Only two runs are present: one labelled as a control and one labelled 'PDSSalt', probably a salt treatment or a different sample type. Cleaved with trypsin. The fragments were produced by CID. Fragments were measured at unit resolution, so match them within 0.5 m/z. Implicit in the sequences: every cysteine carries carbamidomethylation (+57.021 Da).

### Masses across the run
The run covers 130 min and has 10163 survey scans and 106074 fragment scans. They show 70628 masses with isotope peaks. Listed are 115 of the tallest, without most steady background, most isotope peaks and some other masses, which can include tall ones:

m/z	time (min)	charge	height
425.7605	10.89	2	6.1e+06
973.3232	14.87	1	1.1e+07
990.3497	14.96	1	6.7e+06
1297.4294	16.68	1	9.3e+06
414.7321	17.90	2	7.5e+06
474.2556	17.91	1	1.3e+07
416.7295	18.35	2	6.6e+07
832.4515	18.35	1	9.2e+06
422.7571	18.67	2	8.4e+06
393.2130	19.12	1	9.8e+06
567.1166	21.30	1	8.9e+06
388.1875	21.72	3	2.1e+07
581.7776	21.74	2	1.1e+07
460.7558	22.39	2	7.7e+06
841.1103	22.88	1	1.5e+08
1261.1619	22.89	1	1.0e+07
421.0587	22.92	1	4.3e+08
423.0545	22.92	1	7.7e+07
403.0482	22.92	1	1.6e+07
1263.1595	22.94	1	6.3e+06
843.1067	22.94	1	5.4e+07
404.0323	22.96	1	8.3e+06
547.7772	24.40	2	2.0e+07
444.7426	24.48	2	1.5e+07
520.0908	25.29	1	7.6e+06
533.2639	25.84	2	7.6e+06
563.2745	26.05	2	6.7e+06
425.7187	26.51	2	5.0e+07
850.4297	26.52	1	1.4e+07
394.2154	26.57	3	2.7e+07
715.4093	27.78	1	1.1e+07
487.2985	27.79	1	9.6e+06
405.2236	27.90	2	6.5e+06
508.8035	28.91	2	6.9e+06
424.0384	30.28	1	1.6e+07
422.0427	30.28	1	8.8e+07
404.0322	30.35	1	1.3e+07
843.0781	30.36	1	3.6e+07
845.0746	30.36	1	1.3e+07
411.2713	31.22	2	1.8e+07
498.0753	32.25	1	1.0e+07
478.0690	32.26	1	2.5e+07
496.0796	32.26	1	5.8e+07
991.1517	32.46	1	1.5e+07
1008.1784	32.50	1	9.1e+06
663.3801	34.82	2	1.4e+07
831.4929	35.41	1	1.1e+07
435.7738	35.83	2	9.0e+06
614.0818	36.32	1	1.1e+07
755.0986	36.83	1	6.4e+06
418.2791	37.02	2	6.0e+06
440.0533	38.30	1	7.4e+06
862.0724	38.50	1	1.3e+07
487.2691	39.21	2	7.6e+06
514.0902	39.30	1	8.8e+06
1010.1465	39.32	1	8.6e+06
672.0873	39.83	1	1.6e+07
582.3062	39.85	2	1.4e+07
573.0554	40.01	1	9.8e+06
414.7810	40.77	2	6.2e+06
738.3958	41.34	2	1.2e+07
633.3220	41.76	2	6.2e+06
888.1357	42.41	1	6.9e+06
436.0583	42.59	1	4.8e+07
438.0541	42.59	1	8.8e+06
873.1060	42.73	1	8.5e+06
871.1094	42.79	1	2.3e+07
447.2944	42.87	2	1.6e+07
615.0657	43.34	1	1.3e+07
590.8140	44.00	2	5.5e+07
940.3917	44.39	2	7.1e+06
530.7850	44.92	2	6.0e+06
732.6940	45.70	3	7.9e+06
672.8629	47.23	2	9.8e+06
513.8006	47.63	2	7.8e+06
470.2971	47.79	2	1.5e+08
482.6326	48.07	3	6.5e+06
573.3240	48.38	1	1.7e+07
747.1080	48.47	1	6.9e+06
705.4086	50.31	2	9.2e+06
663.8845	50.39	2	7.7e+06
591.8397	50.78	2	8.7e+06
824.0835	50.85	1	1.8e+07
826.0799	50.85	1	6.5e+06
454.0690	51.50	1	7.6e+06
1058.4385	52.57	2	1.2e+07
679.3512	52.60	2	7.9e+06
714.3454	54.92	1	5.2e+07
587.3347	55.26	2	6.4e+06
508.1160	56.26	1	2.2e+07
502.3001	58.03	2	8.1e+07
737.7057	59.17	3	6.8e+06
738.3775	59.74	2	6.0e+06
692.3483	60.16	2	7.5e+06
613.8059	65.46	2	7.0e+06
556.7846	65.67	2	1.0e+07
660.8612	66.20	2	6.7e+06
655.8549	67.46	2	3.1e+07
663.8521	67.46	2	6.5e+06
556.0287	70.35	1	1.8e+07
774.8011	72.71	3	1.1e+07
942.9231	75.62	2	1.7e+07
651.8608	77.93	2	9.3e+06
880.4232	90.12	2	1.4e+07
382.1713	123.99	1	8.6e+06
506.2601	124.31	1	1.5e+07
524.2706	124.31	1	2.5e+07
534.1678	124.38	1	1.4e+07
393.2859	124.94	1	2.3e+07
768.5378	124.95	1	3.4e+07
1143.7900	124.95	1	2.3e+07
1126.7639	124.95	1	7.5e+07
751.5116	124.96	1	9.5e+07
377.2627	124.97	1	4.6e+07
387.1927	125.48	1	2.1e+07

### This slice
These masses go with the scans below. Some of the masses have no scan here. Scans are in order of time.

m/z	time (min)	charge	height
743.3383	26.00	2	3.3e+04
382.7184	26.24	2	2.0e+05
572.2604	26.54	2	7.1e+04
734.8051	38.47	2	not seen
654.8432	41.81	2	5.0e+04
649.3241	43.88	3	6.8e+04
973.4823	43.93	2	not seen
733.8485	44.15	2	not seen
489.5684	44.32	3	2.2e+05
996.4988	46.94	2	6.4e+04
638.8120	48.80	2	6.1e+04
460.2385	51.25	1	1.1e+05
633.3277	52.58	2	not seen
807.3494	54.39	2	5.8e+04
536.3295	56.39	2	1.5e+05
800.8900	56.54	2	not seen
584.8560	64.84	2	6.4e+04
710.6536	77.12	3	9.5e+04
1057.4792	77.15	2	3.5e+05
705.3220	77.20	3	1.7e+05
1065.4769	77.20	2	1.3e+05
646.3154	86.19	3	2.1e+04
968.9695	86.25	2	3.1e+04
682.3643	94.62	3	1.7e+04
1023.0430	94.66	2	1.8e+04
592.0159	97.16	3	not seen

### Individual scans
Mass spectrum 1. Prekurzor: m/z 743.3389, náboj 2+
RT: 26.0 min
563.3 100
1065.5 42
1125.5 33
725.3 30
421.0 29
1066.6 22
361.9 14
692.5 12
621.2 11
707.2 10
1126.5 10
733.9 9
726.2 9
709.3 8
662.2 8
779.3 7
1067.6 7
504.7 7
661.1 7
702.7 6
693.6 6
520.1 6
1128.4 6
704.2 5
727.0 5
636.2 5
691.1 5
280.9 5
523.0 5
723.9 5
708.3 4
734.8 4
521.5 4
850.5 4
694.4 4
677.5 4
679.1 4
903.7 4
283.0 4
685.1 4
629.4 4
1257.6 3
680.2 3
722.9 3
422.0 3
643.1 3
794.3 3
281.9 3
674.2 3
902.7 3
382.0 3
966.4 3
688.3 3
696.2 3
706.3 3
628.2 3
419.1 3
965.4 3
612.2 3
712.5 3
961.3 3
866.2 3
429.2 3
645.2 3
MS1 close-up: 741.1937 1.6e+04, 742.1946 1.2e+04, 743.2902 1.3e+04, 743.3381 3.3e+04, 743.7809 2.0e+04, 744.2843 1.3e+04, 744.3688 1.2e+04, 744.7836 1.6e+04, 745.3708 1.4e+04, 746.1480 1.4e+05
What each peak is:
m/z 520.1: y(6)
m/z 621.2: y(7)
m/z 636.2: b(5)
m/z 674.2: y(8)-18
m/z 692.5: y(8)
m/z 693.6: y(8)+i
m/z 707.2: b(6)
m/z 708.3: b(6)+i
m/z 733.9: prec-18^2
m/z 779.3: y(9)
m/z 794.3: b(7)
m/z 850.5: y(10)
m/z 965.4: y(11)
m/z 966.4: b(9)
m/z 1128.4: y(12)
m/z 1257.6: y(13)
Assignment: VEEYDASATSTAGGK [confident, 99%]

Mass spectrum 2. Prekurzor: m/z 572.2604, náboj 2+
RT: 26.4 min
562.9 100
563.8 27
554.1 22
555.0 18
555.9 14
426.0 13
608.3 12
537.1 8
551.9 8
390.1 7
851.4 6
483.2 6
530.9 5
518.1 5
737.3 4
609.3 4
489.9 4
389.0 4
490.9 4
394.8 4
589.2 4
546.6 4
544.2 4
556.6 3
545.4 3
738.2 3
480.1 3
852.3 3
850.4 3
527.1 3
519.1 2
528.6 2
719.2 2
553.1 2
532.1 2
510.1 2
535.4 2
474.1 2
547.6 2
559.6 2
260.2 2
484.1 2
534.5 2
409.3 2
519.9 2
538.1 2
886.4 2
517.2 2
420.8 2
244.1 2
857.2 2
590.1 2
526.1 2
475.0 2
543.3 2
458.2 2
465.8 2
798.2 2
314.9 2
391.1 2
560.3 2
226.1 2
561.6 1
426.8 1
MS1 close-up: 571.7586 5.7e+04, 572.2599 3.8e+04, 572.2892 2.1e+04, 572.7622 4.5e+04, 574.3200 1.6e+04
What each peak is:
m/z 389.0: b(3)-17
m/z 390.1: y(3)
m/z 391.1: y(3)+i
m/z 518.1: b(4)-17
m/z 537.1: y(4)
m/z 538.1: y(4)+i
m/z 562.9: prec-18^2
m/z 589.2: b(5)-17
m/z 590.1: b(5)-17+i
m/z 608.3: y(5)
m/z 609.3: y(5)+i
m/z 719.2: y(6)-18
m/z 737.3: y(6)
m/z 851.4: y(7)
m/z 852.3: y(7)+i
Assignment: QYNEAFNEK via the M+1 peak [confident, 99%]

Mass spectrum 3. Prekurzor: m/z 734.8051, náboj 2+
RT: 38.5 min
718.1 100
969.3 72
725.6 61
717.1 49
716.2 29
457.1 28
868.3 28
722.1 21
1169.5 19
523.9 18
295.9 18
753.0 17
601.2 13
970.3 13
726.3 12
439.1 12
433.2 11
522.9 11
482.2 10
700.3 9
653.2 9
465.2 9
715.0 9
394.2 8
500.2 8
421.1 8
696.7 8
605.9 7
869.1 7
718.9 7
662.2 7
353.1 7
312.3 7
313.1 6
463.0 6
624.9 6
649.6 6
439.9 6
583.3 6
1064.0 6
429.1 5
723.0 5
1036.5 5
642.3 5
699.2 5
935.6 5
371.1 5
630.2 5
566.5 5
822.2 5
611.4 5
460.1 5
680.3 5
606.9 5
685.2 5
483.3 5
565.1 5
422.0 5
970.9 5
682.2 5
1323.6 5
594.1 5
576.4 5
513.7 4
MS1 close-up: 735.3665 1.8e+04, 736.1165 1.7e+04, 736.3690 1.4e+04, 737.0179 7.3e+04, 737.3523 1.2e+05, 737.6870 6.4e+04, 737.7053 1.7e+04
What each peak is:
m/z 433.2: y(5)
m/z 482.2: b(5)-18
m/z 500.2: b(5)
m/z 583.3: b(6)-18
m/z 601.2: b(6)
m/z 716.2: b(7)
m/z 725.6: prec-18^2
m/z 868.3: y(8)
m/z 869.1: y(8)+i
m/z 969.3: y(9)
m/z 970.3: y(9)+i
m/z 1169.5: y(11)
Assignment: GLESLTDCCGGDGK [probable, 90%]

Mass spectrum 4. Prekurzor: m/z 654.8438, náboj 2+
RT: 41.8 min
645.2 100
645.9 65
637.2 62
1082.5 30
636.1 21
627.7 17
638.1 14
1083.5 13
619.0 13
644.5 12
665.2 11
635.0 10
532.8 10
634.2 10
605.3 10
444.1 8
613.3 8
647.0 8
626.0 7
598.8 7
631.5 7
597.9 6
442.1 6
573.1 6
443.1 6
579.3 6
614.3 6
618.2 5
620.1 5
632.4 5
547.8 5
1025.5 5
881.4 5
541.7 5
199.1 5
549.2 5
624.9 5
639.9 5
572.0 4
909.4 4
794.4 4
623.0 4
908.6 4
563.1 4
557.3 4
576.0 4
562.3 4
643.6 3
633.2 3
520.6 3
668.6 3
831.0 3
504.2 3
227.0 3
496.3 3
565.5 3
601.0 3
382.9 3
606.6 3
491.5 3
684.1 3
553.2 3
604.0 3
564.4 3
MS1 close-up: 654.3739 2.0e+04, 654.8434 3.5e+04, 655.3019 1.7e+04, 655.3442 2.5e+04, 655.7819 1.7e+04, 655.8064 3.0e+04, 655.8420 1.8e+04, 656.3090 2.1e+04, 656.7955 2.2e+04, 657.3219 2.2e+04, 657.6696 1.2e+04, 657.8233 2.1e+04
What each peak is:
m/z 199.1: a(2)
m/z 532.8: y(12)-18^2
m/z 644.5: b(7)
m/z 645.9: prec-18^2
m/z 665.2: y(7)
m/z 794.4: y(8)
m/z 881.4: y(9)
m/z 1025.5: y(11)
m/z 1082.5: y(12)
m/z 1083.5: y(12)+i
Assignment: LIGGSSEGGASVFK [probable, 90%]

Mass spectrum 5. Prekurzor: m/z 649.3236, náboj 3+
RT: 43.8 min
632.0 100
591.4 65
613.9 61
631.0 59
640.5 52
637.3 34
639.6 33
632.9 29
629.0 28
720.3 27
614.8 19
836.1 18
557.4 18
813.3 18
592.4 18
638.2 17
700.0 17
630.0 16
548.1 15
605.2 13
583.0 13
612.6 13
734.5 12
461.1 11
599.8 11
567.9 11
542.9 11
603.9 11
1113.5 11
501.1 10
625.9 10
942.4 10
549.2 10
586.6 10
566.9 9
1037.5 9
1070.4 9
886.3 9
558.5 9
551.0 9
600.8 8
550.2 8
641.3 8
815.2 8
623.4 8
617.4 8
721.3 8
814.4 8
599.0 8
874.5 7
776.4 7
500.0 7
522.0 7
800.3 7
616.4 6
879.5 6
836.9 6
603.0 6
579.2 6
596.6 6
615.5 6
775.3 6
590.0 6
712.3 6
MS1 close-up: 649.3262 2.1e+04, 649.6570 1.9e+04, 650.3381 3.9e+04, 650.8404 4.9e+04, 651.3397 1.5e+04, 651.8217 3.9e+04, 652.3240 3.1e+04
What each peak is:
m/z 461.1: y(4)
m/z 548.1: y(5)
m/z 613.9: b(12)^2
m/z 631.0: y(12)^2
m/z 640.5: b(13)-18^2
m/z 700.0: b(14)^2
m/z 720.3: y(7)
m/z 721.3: y(7)+i
m/z 734.5: b(15)-18^2
m/z 800.3: b(16)^2
m/z 815.2: b(8)
m/z 836.1: b(17)^2 or y(16)-18^2
m/z 879.5: y(17)-18^2
m/z 886.3: b(18)^2
m/z 1113.5: b(11) or y(11)-18
Assignment: VASNQGEELGQIATSNATR [probable, 90%]

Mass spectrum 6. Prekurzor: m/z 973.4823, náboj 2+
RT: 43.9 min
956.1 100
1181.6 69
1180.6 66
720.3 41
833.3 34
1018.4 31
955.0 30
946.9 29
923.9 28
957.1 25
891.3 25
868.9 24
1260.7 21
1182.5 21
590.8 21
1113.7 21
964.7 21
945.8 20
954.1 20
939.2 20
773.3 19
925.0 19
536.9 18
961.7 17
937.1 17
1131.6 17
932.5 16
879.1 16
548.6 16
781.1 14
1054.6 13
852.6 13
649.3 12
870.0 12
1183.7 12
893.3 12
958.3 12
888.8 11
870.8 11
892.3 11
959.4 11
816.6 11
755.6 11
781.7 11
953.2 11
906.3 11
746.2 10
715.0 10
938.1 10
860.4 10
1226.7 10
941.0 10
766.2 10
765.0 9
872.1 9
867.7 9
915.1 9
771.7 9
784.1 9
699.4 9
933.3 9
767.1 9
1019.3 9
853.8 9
What each peak is:
m/z 649.3: y(6)
m/z 720.3: y(7)
m/z 833.3: y(8)
m/z 964.7: prec-18^2
m/z 1018.4: y(10)
m/z 1019.3: y(10)+i
m/z 1131.6: y(11)
m/z 1226.7: b(12)
m/z 1260.7: y(12)
Assignment: VASNQGEELGQIATSNATR [confident, 99%]

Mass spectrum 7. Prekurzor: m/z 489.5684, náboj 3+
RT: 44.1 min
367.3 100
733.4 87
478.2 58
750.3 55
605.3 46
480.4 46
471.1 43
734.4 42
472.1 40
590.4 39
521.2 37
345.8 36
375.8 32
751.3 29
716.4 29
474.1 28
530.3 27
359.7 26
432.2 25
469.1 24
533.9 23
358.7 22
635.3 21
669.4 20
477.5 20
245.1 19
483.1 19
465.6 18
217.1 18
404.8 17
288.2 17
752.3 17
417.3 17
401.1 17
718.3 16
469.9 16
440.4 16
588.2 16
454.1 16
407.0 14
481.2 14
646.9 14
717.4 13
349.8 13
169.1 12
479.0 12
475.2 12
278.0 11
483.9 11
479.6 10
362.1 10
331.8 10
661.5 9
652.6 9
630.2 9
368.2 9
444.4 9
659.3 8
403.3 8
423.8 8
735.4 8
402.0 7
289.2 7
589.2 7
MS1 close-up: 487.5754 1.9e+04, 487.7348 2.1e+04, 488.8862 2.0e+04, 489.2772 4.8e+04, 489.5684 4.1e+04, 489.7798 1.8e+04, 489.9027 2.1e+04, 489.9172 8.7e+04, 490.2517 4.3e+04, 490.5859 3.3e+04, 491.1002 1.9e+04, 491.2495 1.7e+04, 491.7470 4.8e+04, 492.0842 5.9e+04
What each peak is:
m/z 288.2: y(2)
m/z 358.7: y(6)^2
m/z 367.3: b(6)-18^2
m/z 401.1: y(3)
m/z 404.8: b(7)^2
m/z 440.4: y(7)^2
m/z 469.1: b(8)^2 or b(4)-18
m/z 483.9: prec-18^3
m/z 530.3: y(4)
m/z 533.9: b(9)^2
m/z 588.2: b(5)
m/z 589.2: b(5)+i
m/z 590.4: b(10)^2
m/z 646.9: b(11)^2
m/z 659.3: y(5)
m/z 716.4: y(6)
m/z 717.4: y(6)+i
Assignment: HYADTYGEELLR [confident, 99%]

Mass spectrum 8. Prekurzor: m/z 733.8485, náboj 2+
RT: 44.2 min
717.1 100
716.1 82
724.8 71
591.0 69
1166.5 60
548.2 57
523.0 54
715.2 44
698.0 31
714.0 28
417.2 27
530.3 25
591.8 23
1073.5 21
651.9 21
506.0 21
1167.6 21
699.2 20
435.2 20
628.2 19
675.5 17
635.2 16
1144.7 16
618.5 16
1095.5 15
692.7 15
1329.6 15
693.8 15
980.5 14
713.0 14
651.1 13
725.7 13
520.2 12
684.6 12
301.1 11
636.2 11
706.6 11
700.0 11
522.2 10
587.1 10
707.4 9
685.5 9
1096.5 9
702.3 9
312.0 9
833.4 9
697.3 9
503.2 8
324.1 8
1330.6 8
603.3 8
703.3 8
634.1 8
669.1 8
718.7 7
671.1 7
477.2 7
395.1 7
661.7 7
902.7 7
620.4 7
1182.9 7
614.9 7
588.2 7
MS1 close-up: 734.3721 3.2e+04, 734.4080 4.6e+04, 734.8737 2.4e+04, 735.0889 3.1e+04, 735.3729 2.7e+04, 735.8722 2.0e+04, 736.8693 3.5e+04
What each peak is:
m/z 301.1: b(2)
m/z 530.3: y(4)
m/z 548.2: y(9)^2
m/z 716.1: y(6)
m/z 724.8: prec-18^2
m/z 980.5: y(8)
m/z 1095.5: y(9)
m/z 1096.5: y(9)+i
m/z 1166.5: y(10)
m/z 1167.6: y(10)+i
m/z 1329.6: y(11)
m/z 1330.6: y(11)+i
Assignment: HYADTYGEELLR [confident, 99%]

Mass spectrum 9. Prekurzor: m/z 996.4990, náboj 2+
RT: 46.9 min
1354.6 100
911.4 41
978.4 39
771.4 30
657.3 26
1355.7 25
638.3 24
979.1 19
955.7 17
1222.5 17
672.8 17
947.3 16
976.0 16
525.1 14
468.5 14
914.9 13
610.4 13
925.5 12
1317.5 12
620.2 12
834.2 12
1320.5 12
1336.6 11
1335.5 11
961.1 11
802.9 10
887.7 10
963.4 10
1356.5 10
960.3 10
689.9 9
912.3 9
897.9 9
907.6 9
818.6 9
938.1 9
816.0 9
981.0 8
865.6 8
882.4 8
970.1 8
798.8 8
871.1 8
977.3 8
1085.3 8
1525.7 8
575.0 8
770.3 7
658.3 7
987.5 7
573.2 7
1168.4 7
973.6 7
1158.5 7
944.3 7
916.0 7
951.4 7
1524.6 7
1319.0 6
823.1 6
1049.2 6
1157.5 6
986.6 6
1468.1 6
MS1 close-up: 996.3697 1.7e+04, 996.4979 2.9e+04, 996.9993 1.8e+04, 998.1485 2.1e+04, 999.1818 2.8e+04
What each peak is:
m/z 468.5: b(5)
m/z 525.1: b(6)
m/z 573.2: y(5)
m/z 610.4: a(7)
m/z 638.3: b(7)
m/z 657.3: y(6)-17
m/z 658.3: y(6)-17+i
m/z 771.4: y(7)
m/z 818.6: b(9)-18 or y(16)-18^2
m/z 882.4: y(8)-17
m/z 907.6: b(10)
m/z 911.4: y(18)^2
m/z 987.5: prec-18^2
m/z 1336.6: y(13)-18
m/z 1354.6: y(13)
m/z 1355.7: y(13)+i
m/z 1524.6: y(15)
m/z 1525.7: y(15)+i
Assignment: GLPAEGIPTAGEQPTPAEEK [probable, 90%]

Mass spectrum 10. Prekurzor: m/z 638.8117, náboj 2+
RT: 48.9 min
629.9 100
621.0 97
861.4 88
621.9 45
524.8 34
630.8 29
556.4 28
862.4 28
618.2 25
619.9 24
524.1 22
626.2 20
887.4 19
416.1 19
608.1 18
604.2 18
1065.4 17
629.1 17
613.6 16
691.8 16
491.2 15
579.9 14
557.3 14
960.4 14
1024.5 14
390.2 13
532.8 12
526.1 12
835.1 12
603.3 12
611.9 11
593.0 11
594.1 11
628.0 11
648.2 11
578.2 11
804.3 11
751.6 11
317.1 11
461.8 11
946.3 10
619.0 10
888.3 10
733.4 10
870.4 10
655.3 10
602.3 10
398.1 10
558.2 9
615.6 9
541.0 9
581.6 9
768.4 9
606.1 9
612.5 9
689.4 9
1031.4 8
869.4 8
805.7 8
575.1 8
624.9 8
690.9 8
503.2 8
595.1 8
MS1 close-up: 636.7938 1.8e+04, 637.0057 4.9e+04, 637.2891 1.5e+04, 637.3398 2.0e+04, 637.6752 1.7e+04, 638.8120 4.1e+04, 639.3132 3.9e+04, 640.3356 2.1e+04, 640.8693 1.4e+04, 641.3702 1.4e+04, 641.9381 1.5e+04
What each peak is:
m/z 317.1: b(4)
m/z 390.2: y(3)
m/z 398.1: b(5)-18
m/z 416.1: b(5)
m/z 491.2: y(4)
m/z 604.2: y(5)
m/z 629.9: prec-18^2
m/z 655.3: b(8)-18
m/z 733.4: y(6)
m/z 768.4: b(9)-18
m/z 804.3: y(7)
m/z 861.4: y(8)
m/z 862.4: y(8)+i
m/z 869.4: b(10)-18
m/z 887.4: b(10)
m/z 888.3: b(10)+i
m/z 960.4: y(9)
m/z 1024.5: b(11)
m/z 1031.4: y(10)
Assignment: SGTAVGAELTHSF [confident, 99%]

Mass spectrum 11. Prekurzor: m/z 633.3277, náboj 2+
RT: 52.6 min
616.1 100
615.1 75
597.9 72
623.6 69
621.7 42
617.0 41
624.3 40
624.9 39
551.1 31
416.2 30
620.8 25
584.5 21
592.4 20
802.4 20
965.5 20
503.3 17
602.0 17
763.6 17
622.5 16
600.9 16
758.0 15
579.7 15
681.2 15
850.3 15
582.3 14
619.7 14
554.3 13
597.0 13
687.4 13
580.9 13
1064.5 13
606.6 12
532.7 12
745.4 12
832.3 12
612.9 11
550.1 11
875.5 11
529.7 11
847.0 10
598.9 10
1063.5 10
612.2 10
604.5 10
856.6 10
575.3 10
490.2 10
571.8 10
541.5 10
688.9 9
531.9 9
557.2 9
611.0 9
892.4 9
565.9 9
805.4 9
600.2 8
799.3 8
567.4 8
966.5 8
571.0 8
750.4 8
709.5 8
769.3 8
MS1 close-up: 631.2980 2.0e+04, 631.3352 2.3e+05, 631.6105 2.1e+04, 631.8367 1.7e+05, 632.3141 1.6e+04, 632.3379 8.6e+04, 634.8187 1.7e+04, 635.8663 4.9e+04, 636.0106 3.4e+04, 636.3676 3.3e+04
What each peak is:
m/z 416.2: y(4)
m/z 503.3: y(5)
m/z 554.3: y(11)^2
m/z 624.3: prec-18^2
m/z 687.4: y(7)
m/z 745.4: b(8)-18
m/z 802.4: y(8)
m/z 832.3: b(9)-18
m/z 850.3: b(9)
m/z 965.5: y(9)
m/z 966.5: y(9)+i
Assignment: SAAAYDALSGALR [confident, 99%]

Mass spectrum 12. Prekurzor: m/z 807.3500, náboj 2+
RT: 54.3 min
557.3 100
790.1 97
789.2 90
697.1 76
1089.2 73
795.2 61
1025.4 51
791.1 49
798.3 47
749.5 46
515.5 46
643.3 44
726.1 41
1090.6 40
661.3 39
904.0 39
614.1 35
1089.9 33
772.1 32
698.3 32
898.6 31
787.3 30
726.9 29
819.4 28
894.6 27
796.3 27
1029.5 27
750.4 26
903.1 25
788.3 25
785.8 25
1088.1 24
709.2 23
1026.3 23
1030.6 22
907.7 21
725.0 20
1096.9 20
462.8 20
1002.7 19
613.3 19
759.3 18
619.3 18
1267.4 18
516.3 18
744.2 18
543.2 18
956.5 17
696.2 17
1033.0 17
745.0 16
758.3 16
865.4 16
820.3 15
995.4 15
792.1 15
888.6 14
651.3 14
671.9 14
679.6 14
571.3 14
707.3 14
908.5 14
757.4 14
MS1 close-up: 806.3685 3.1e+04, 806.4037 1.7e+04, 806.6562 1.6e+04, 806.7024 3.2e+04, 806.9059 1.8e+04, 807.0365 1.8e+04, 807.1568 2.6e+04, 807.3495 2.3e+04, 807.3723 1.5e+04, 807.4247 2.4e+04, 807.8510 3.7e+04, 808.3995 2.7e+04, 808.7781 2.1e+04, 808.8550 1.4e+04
What each peak is:
m/z 571.3: b(5)-18
m/z 619.3: y(5)
m/z 772.1: y(12)^2
m/z 798.3: prec-18^2
m/z 865.4: y(7)
m/z 995.4: b(8)
m/z 1025.4: y(8)
m/z 1026.3: y(8)+i
m/z 1267.4: y(10)
Assignment: AFQELCDMSEVER [probable, 90%]

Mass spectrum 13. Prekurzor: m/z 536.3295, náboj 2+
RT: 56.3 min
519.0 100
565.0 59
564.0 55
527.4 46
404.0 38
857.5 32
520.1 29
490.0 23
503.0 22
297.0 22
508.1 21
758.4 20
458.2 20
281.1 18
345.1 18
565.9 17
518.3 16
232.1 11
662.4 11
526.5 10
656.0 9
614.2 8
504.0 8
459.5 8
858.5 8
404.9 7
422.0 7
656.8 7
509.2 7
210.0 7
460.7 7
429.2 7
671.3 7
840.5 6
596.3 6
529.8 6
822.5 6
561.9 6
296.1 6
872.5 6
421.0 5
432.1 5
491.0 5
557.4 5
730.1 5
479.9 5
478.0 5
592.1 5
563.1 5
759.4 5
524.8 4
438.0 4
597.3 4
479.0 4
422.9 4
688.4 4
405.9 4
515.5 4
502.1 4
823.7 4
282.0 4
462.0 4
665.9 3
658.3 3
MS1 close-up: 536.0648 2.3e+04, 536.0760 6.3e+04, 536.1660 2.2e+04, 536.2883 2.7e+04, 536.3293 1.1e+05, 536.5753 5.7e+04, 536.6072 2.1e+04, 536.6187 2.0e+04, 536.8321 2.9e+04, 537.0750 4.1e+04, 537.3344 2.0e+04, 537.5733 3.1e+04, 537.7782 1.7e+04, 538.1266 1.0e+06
What each peak is:
m/z 232.1: y(2)
m/z 296.1: b(3)-18
m/z 345.1: y(3)
m/z 429.2: y(8)^2
m/z 458.2: y(4)
m/z 527.4: prec-18^2
m/z 557.4: y(5)
m/z 596.3: b(6)-18
m/z 614.2: b(6)
m/z 671.3: y(6)
m/z 758.4: y(7)
m/z 759.4: y(7)+i
m/z 822.5: b(8)-18
m/z 857.5: y(8)
m/z 858.5: y(8)+i
Assignment: LTVSNVLLGR [confident, 99%]

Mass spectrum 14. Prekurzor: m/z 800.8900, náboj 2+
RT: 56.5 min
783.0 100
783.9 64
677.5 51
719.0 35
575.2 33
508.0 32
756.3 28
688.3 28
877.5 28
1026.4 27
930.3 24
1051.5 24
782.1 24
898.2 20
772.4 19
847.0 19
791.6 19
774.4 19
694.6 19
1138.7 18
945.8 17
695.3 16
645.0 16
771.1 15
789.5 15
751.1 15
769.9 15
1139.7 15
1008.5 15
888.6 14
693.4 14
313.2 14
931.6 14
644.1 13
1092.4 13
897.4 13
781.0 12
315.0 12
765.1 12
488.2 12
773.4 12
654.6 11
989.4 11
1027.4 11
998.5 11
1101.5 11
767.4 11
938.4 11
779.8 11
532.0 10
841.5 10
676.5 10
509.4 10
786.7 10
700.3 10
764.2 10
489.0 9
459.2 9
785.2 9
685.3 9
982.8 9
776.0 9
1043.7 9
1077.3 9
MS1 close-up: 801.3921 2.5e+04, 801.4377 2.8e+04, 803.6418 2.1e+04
What each peak is:
m/z 488.2: y(4)
m/z 575.2: y(5)
m/z 685.3: a(6)
m/z 688.3: y(6)
m/z 888.6: y(8)
m/z 1008.5: b(9)-18
m/z 1026.4: b(9)
m/z 1027.4: b(9)+i
m/z 1051.5: y(9)
m/z 1138.7: y(10)
m/z 1139.7: y(10)+i
Assignment: EVAYSYSILSDPEK [probable, 90%]

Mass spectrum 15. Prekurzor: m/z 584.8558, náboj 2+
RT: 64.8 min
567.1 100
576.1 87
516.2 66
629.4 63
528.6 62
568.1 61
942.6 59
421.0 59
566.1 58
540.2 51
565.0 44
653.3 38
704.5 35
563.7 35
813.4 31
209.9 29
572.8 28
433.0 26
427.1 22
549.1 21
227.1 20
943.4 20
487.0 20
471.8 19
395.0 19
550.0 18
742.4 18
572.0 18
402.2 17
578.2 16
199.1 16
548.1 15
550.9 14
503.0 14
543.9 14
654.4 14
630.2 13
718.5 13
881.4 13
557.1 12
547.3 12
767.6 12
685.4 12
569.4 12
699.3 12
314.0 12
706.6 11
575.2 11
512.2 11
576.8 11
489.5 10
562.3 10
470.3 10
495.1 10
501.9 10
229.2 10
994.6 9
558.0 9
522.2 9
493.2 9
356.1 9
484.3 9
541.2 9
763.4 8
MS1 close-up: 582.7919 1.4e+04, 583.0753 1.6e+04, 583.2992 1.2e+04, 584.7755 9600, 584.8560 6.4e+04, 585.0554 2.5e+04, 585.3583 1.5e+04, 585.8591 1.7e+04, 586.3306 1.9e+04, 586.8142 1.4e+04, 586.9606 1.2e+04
What each peak is:
m/z 199.1: a(2)
m/z 227.1: b(2)
m/z 356.1: b(3)
m/z 402.2: y(3)
m/z 427.1: b(4)
m/z 471.8: y(8)^2
m/z 516.2: y(4)
m/z 522.2: b(5)-18
m/z 528.6: y(9)^2
m/z 540.2: b(5)
m/z 541.2: b(5)+i
m/z 576.1: prec-18^2
m/z 629.4: y(5)
m/z 630.2: y(5)+i
m/z 653.3: b(6)
m/z 654.4: b(6)+i
m/z 742.4: y(6)
m/z 767.6: b(7)
m/z 813.4: y(7)
m/z 881.4: b(8)
m/z 942.6: y(8)
m/z 943.4: y(8)+i
m/z 994.6: b(9)
Assignment: LIEALLNNIR [confident, 99%]

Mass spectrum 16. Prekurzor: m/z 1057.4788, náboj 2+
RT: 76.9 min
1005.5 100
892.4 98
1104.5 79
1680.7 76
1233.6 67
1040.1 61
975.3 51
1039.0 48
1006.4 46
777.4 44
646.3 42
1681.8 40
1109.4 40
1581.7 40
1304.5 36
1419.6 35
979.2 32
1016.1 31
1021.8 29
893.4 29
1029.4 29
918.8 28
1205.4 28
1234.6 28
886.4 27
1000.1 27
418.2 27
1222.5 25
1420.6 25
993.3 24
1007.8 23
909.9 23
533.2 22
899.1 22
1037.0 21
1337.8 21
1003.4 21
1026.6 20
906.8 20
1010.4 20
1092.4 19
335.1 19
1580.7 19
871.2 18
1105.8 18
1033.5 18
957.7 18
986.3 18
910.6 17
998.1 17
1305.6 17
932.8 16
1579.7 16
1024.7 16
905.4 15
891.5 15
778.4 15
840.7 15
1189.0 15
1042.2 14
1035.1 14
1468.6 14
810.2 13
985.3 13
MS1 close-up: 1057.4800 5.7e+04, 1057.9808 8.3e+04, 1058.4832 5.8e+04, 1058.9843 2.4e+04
What each peak is:
m/z 335.1: b(3)
m/z 418.2: y(4)
m/z 533.2: y(5)
m/z 646.3: y(6)
m/z 777.4: y(7)
m/z 778.4: y(7)+i
m/z 810.2: b(7)
m/z 840.7: y(15)^2
m/z 892.4: y(8)
m/z 893.4: y(8)+i
m/z 918.8: y(17)^2
m/z 993.3: b(9)-17
m/z 1005.5: y(9)
m/z 1006.4: y(9)+i
m/z 1010.4: b(9)
m/z 1092.4: b(10)-17
m/z 1104.5: y(10)
m/z 1109.4: b(10)
m/z 1205.4: b(11)-17
m/z 1222.5: b(11)
m/z 1233.6: y(11)
m/z 1234.6: y(11)+i
m/z 1304.5: y(12)
m/z 1305.6: y(12)+i
m/z 1419.6: y(13)
m/z 1420.6: y(13)+i
m/z 1468.6: b(13)
m/z 1579.7: y(14)
m/z 1580.7: y(14)+i
m/z 1581.7: b(14)
m/z 1680.7: y(15)
m/z 1681.8: y(15)+i
Assignment: NYGVTCDAEVLDMLDTAAR [confident, 99%]

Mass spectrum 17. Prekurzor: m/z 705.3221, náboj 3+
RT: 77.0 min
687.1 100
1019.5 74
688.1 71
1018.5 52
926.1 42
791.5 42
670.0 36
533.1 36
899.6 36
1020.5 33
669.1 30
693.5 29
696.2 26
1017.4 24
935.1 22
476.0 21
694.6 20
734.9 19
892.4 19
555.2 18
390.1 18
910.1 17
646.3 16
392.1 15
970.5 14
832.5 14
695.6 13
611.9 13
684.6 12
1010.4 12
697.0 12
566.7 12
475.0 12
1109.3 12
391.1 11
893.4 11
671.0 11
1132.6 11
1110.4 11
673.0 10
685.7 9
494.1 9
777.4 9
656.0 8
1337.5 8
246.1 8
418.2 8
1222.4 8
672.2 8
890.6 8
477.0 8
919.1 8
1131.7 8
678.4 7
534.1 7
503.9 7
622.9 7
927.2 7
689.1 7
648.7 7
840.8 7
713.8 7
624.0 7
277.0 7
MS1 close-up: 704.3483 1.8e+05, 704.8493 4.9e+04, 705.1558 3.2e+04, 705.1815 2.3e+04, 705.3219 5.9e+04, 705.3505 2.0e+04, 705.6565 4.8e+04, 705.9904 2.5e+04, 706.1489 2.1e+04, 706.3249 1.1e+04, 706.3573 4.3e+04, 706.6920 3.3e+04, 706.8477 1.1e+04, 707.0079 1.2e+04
The same neutral mass as scan 16, at another charge and at about the same time. The peaks in common include that scan's b(11), y(4), y(5), y(6), y(7), y(8), y(15)^2 and y(17)^2.
What each peak is:
m/z 246.1: y(2)
m/z 418.2: y(4)
m/z 533.1: y(5)
m/z 534.1: y(5)+i
m/z 555.2: b(10)^2
m/z 611.9: b(11)^2
m/z 646.3: y(6)
m/z 669.1: b(12)^2
m/z 678.4: b(6)-17
m/z 734.9: b(13)^2
m/z 777.4: y(7)
m/z 791.5: b(14)^2
m/z 840.8: y(15)^2
m/z 892.4: y(8)
m/z 893.4: y(8)+i
m/z 899.6: b(16)^2
m/z 910.1: y(17)-18^2
m/z 919.1: y(17)^2
m/z 926.1: b(17)-18^2
m/z 935.1: b(17)^2
m/z 970.5: b(18)^2
m/z 1010.4: b(9)
m/z 1109.3: b(10)
m/z 1222.4: b(11)
m/z 1337.5: b(12)
Assignment: NYGVTCDAEVLDMLDTAAR [probable, 90%]

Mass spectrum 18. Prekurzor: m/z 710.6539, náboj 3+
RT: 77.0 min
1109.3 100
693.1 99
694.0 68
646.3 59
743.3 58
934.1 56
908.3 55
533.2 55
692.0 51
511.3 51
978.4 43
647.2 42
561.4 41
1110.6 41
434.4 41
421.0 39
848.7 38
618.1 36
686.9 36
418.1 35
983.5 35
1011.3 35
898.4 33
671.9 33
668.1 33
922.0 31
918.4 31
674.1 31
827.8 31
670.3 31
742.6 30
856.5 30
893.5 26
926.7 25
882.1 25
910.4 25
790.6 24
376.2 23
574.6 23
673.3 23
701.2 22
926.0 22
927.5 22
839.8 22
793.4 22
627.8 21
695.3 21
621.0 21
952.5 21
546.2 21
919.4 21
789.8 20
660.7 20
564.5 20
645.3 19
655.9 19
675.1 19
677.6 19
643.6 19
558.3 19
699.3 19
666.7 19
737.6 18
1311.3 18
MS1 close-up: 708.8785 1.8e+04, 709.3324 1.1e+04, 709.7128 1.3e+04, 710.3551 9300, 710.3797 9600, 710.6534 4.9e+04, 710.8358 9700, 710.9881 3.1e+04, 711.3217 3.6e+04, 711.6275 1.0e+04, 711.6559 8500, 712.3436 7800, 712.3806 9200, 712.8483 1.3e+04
Against scan 17, the neutral mass is about 16.00 Da heavier. Shared peaks include scan 17's b(10), y(4), y(5) and y(6). Shifted by that mass, divided by the ion's charge: scan 17's b(13)^2 to 742.6, b(18)^2 to 978.4, y(7) to 793.4, y(8) to 908.3, y(15)^2 to 848.7.
What each peak is:
m/z 418.1: y(4)
m/z 511.3: y(9)^2
m/z 533.2: y(5)
m/z 546.2: b(10)-18^2
m/z 646.3: y(6)
m/z 660.7: y(12)^2 or b(12)-18^2
m/z 695.3: b(6)
m/z 742.6: b(13)^2
m/z 793.4: y(7)
m/z 839.8: y(15)-18^2
m/z 848.7: y(15)^2
m/z 898.4: y(16)^2
m/z 908.3: y(8)
m/z 926.7: y(17)^2
m/z 978.4: b(18)^2
m/z 1109.3: b(10)
Assignment: NYGVTCDAEVLDM(+15.99)LDTAAR [confident, 99%]

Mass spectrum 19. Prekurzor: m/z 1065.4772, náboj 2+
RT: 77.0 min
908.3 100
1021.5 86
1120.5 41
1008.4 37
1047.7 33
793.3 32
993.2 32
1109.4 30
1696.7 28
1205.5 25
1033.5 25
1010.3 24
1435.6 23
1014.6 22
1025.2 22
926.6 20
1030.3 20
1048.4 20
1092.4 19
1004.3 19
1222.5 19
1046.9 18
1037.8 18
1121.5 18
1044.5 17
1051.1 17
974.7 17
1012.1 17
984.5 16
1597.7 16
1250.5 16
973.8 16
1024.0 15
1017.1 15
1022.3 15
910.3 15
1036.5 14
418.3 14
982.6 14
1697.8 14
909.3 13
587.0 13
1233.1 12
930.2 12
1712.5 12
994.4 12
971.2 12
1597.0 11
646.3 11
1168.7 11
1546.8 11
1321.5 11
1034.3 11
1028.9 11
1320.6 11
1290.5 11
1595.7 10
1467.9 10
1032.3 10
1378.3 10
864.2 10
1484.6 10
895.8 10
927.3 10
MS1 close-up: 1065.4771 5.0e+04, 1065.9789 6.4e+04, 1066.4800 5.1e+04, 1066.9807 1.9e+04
The same neutral mass as scan 18, at another charge and at about the same time. Recurring here: that scan's b(10), y(4), y(6), y(7) and y(8).
What each peak is:
m/z 418.3: y(4)
m/z 646.3: y(6)
m/z 793.3: y(7)
m/z 864.2: b(8)-17
m/z 908.3: y(8)
m/z 909.3: y(8)+i
m/z 993.2: b(9)-17
m/z 994.4: b(9)-17+i
m/z 1008.4: y(18)^2
m/z 1010.3: b(9)
m/z 1021.5: y(9)
m/z 1022.3: y(9)+i
m/z 1092.4: b(10)-17
m/z 1109.4: b(10)
m/z 1120.5: y(10)
m/z 1121.5: y(10)+i
m/z 1205.5: b(11)-17
m/z 1222.5: b(11)
m/z 1320.6: y(12)
m/z 1321.5: y(12)+i
m/z 1435.6: y(13)
m/z 1484.6: b(13)
m/z 1595.7: y(14)
m/z 1597.7: b(14)
m/z 1696.7: y(15)
m/z 1697.8: y(15)+i
Assignment: NYGVTCDAEVLDM(+15.99)LDTAAR [confident, 99%]

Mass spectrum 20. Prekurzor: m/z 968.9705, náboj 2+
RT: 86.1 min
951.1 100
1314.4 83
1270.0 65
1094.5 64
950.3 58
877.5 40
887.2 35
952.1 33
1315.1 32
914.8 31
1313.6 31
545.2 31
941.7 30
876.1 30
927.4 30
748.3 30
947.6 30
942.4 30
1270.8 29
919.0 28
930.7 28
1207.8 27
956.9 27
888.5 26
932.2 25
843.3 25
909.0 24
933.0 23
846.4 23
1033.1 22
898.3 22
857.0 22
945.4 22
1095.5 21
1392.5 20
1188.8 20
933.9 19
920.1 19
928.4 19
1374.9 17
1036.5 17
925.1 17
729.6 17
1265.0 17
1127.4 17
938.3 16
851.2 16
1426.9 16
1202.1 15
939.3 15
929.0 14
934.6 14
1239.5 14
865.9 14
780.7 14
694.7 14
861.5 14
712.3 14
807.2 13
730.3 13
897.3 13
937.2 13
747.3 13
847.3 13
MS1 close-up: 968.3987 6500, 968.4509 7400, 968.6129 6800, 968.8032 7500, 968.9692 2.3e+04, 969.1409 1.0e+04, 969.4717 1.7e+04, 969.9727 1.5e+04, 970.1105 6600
What each peak is:
m/z 545.2: y(4)
m/z 712.3: b(7)-18
m/z 730.3: b(7)
m/z 747.3: y(6)
m/z 843.3: b(8)
m/z 876.1: y(7)
m/z 947.6: y(8)
m/z 1094.5: y(9)
m/z 1095.5: y(9)+i
m/z 1392.5: b(13)
Assignment: VLDGDETIFAEMAQELR [probable, 90%]

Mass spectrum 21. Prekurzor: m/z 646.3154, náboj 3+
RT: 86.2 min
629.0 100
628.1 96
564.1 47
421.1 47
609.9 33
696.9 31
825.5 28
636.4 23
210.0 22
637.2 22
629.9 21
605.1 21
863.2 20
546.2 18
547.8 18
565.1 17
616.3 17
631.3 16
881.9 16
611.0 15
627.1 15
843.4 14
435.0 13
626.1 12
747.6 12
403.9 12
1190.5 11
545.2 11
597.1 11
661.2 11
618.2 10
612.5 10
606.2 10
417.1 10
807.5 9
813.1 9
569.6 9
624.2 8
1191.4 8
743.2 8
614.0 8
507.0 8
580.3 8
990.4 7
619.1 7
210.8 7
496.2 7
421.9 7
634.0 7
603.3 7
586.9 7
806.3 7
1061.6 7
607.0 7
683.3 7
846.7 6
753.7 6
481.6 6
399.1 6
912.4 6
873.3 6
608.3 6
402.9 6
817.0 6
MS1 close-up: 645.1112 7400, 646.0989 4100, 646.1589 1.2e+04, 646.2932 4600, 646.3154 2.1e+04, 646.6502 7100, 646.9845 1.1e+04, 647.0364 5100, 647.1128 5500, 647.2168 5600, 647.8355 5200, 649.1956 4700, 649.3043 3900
The same neutral mass as scan 20, at another charge and at about the same time. The peaks in common include that scan's b(8), y(4) and y(6).
What each peak is:
m/z 399.1: y(3)-18
m/z 417.1: y(3)
m/z 545.2: y(4)
m/z 547.8: y(9)^2
m/z 586.9: b(11)-18^2
m/z 616.3: y(5)
m/z 629.0: b(6)
m/z 629.9: b(6)+i
m/z 661.2: b(12)^2
m/z 696.9: b(13)^2
m/z 747.6: y(6)
m/z 825.5: b(15)^2
m/z 843.4: b(8)
m/z 863.2: y(15)^2
m/z 881.9: b(16)^2
m/z 990.4: b(9)
m/z 1061.6: b(10)
m/z 1190.5: b(11)
m/z 1191.4: b(11)+i
Assignment: VLDGDETIFAEMAQELR [confident, 99%]

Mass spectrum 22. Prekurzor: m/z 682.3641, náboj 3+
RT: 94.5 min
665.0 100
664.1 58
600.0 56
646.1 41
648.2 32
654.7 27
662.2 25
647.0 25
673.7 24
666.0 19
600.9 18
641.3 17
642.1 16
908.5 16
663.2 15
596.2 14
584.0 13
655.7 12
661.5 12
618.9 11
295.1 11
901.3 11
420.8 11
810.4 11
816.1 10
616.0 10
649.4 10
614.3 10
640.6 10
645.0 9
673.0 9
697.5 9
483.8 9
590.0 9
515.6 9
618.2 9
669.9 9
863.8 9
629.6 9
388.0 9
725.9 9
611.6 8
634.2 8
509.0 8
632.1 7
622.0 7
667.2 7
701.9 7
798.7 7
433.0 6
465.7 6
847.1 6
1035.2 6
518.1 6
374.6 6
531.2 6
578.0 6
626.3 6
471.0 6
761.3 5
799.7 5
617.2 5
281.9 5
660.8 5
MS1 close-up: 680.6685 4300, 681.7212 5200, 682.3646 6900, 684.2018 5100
What each peak is:
m/z 433.0: y(3)
m/z 596.2: y(4)
m/z 661.5: y(11)^2
m/z 697.5: y(5)
m/z 725.9: b(14)^2
m/z 810.4: y(6)
m/z 908.5: b(9)
Assignment: LIVADPDAILDVLTYEER [probable, 90%]

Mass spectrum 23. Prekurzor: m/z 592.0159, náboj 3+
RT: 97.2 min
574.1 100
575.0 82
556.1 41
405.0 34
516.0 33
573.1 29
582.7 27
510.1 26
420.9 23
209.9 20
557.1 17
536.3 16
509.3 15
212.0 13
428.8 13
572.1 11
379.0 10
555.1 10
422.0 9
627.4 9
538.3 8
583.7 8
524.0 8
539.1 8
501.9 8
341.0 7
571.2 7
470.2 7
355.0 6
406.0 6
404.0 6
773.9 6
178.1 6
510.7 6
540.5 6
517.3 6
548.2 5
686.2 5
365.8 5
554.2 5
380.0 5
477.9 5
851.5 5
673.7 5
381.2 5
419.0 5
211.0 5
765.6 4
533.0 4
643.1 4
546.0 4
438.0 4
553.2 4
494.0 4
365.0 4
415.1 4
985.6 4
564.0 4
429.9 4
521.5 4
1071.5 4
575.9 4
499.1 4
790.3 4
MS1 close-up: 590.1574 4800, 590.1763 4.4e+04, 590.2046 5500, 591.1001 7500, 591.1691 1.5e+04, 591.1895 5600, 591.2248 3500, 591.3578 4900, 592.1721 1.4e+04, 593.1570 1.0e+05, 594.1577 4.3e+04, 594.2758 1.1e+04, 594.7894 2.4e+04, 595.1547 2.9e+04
What each peak is:
m/z 516.0: b(5)
m/z 524.0: y(9)^2
m/z 536.3: b(10)^2
m/z 765.6: y(14)^2
m/z 1071.5: b(10)
Assignment: IMAISVIPFVIAQFPK [likely, 80%]

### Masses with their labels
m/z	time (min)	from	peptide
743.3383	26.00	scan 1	VEEYDASATSTAGGK
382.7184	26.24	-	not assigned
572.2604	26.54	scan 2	QYNEAFNEK via the M+1 peak
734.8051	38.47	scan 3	GLESLTDCCGGDGK
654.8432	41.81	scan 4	LIGGSSEGGASVFK
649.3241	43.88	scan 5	VASNQGEELGQIATSNATR
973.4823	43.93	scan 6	VASNQGEELGQIATSNATR
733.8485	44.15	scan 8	HYADTYGEELLR
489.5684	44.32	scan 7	HYADTYGEELLR
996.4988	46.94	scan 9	GLPAEGIPTAGEQPTPAEEK
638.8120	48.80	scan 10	SGTAVGAELTHSF
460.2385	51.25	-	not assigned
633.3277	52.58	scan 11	SAAAYDALSGALR
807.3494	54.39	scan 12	AFQELCDMSEVER
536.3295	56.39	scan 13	LTVSNVLLGR
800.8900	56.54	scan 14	EVAYSYSILSDPEK
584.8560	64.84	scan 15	LIEALLNNIR
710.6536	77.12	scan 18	NYGVTCDAEVLDM(+15.99)LDTAAR
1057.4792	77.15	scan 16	NYGVTCDAEVLDMLDTAAR
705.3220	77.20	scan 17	NYGVTCDAEVLDMLDTAAR
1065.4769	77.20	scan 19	NYGVTCDAEVLDM(+15.99)LDTAAR
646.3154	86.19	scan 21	VLDGDETIFAEMAQELR
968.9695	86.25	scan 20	VLDGDETIFAEMAQELR
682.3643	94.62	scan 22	LIVADPDAILDVLTYEER
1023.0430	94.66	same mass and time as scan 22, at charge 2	LIVADPDAILDVLTYEER
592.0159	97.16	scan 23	IMAISVIPFVIAQFPK (uncertain)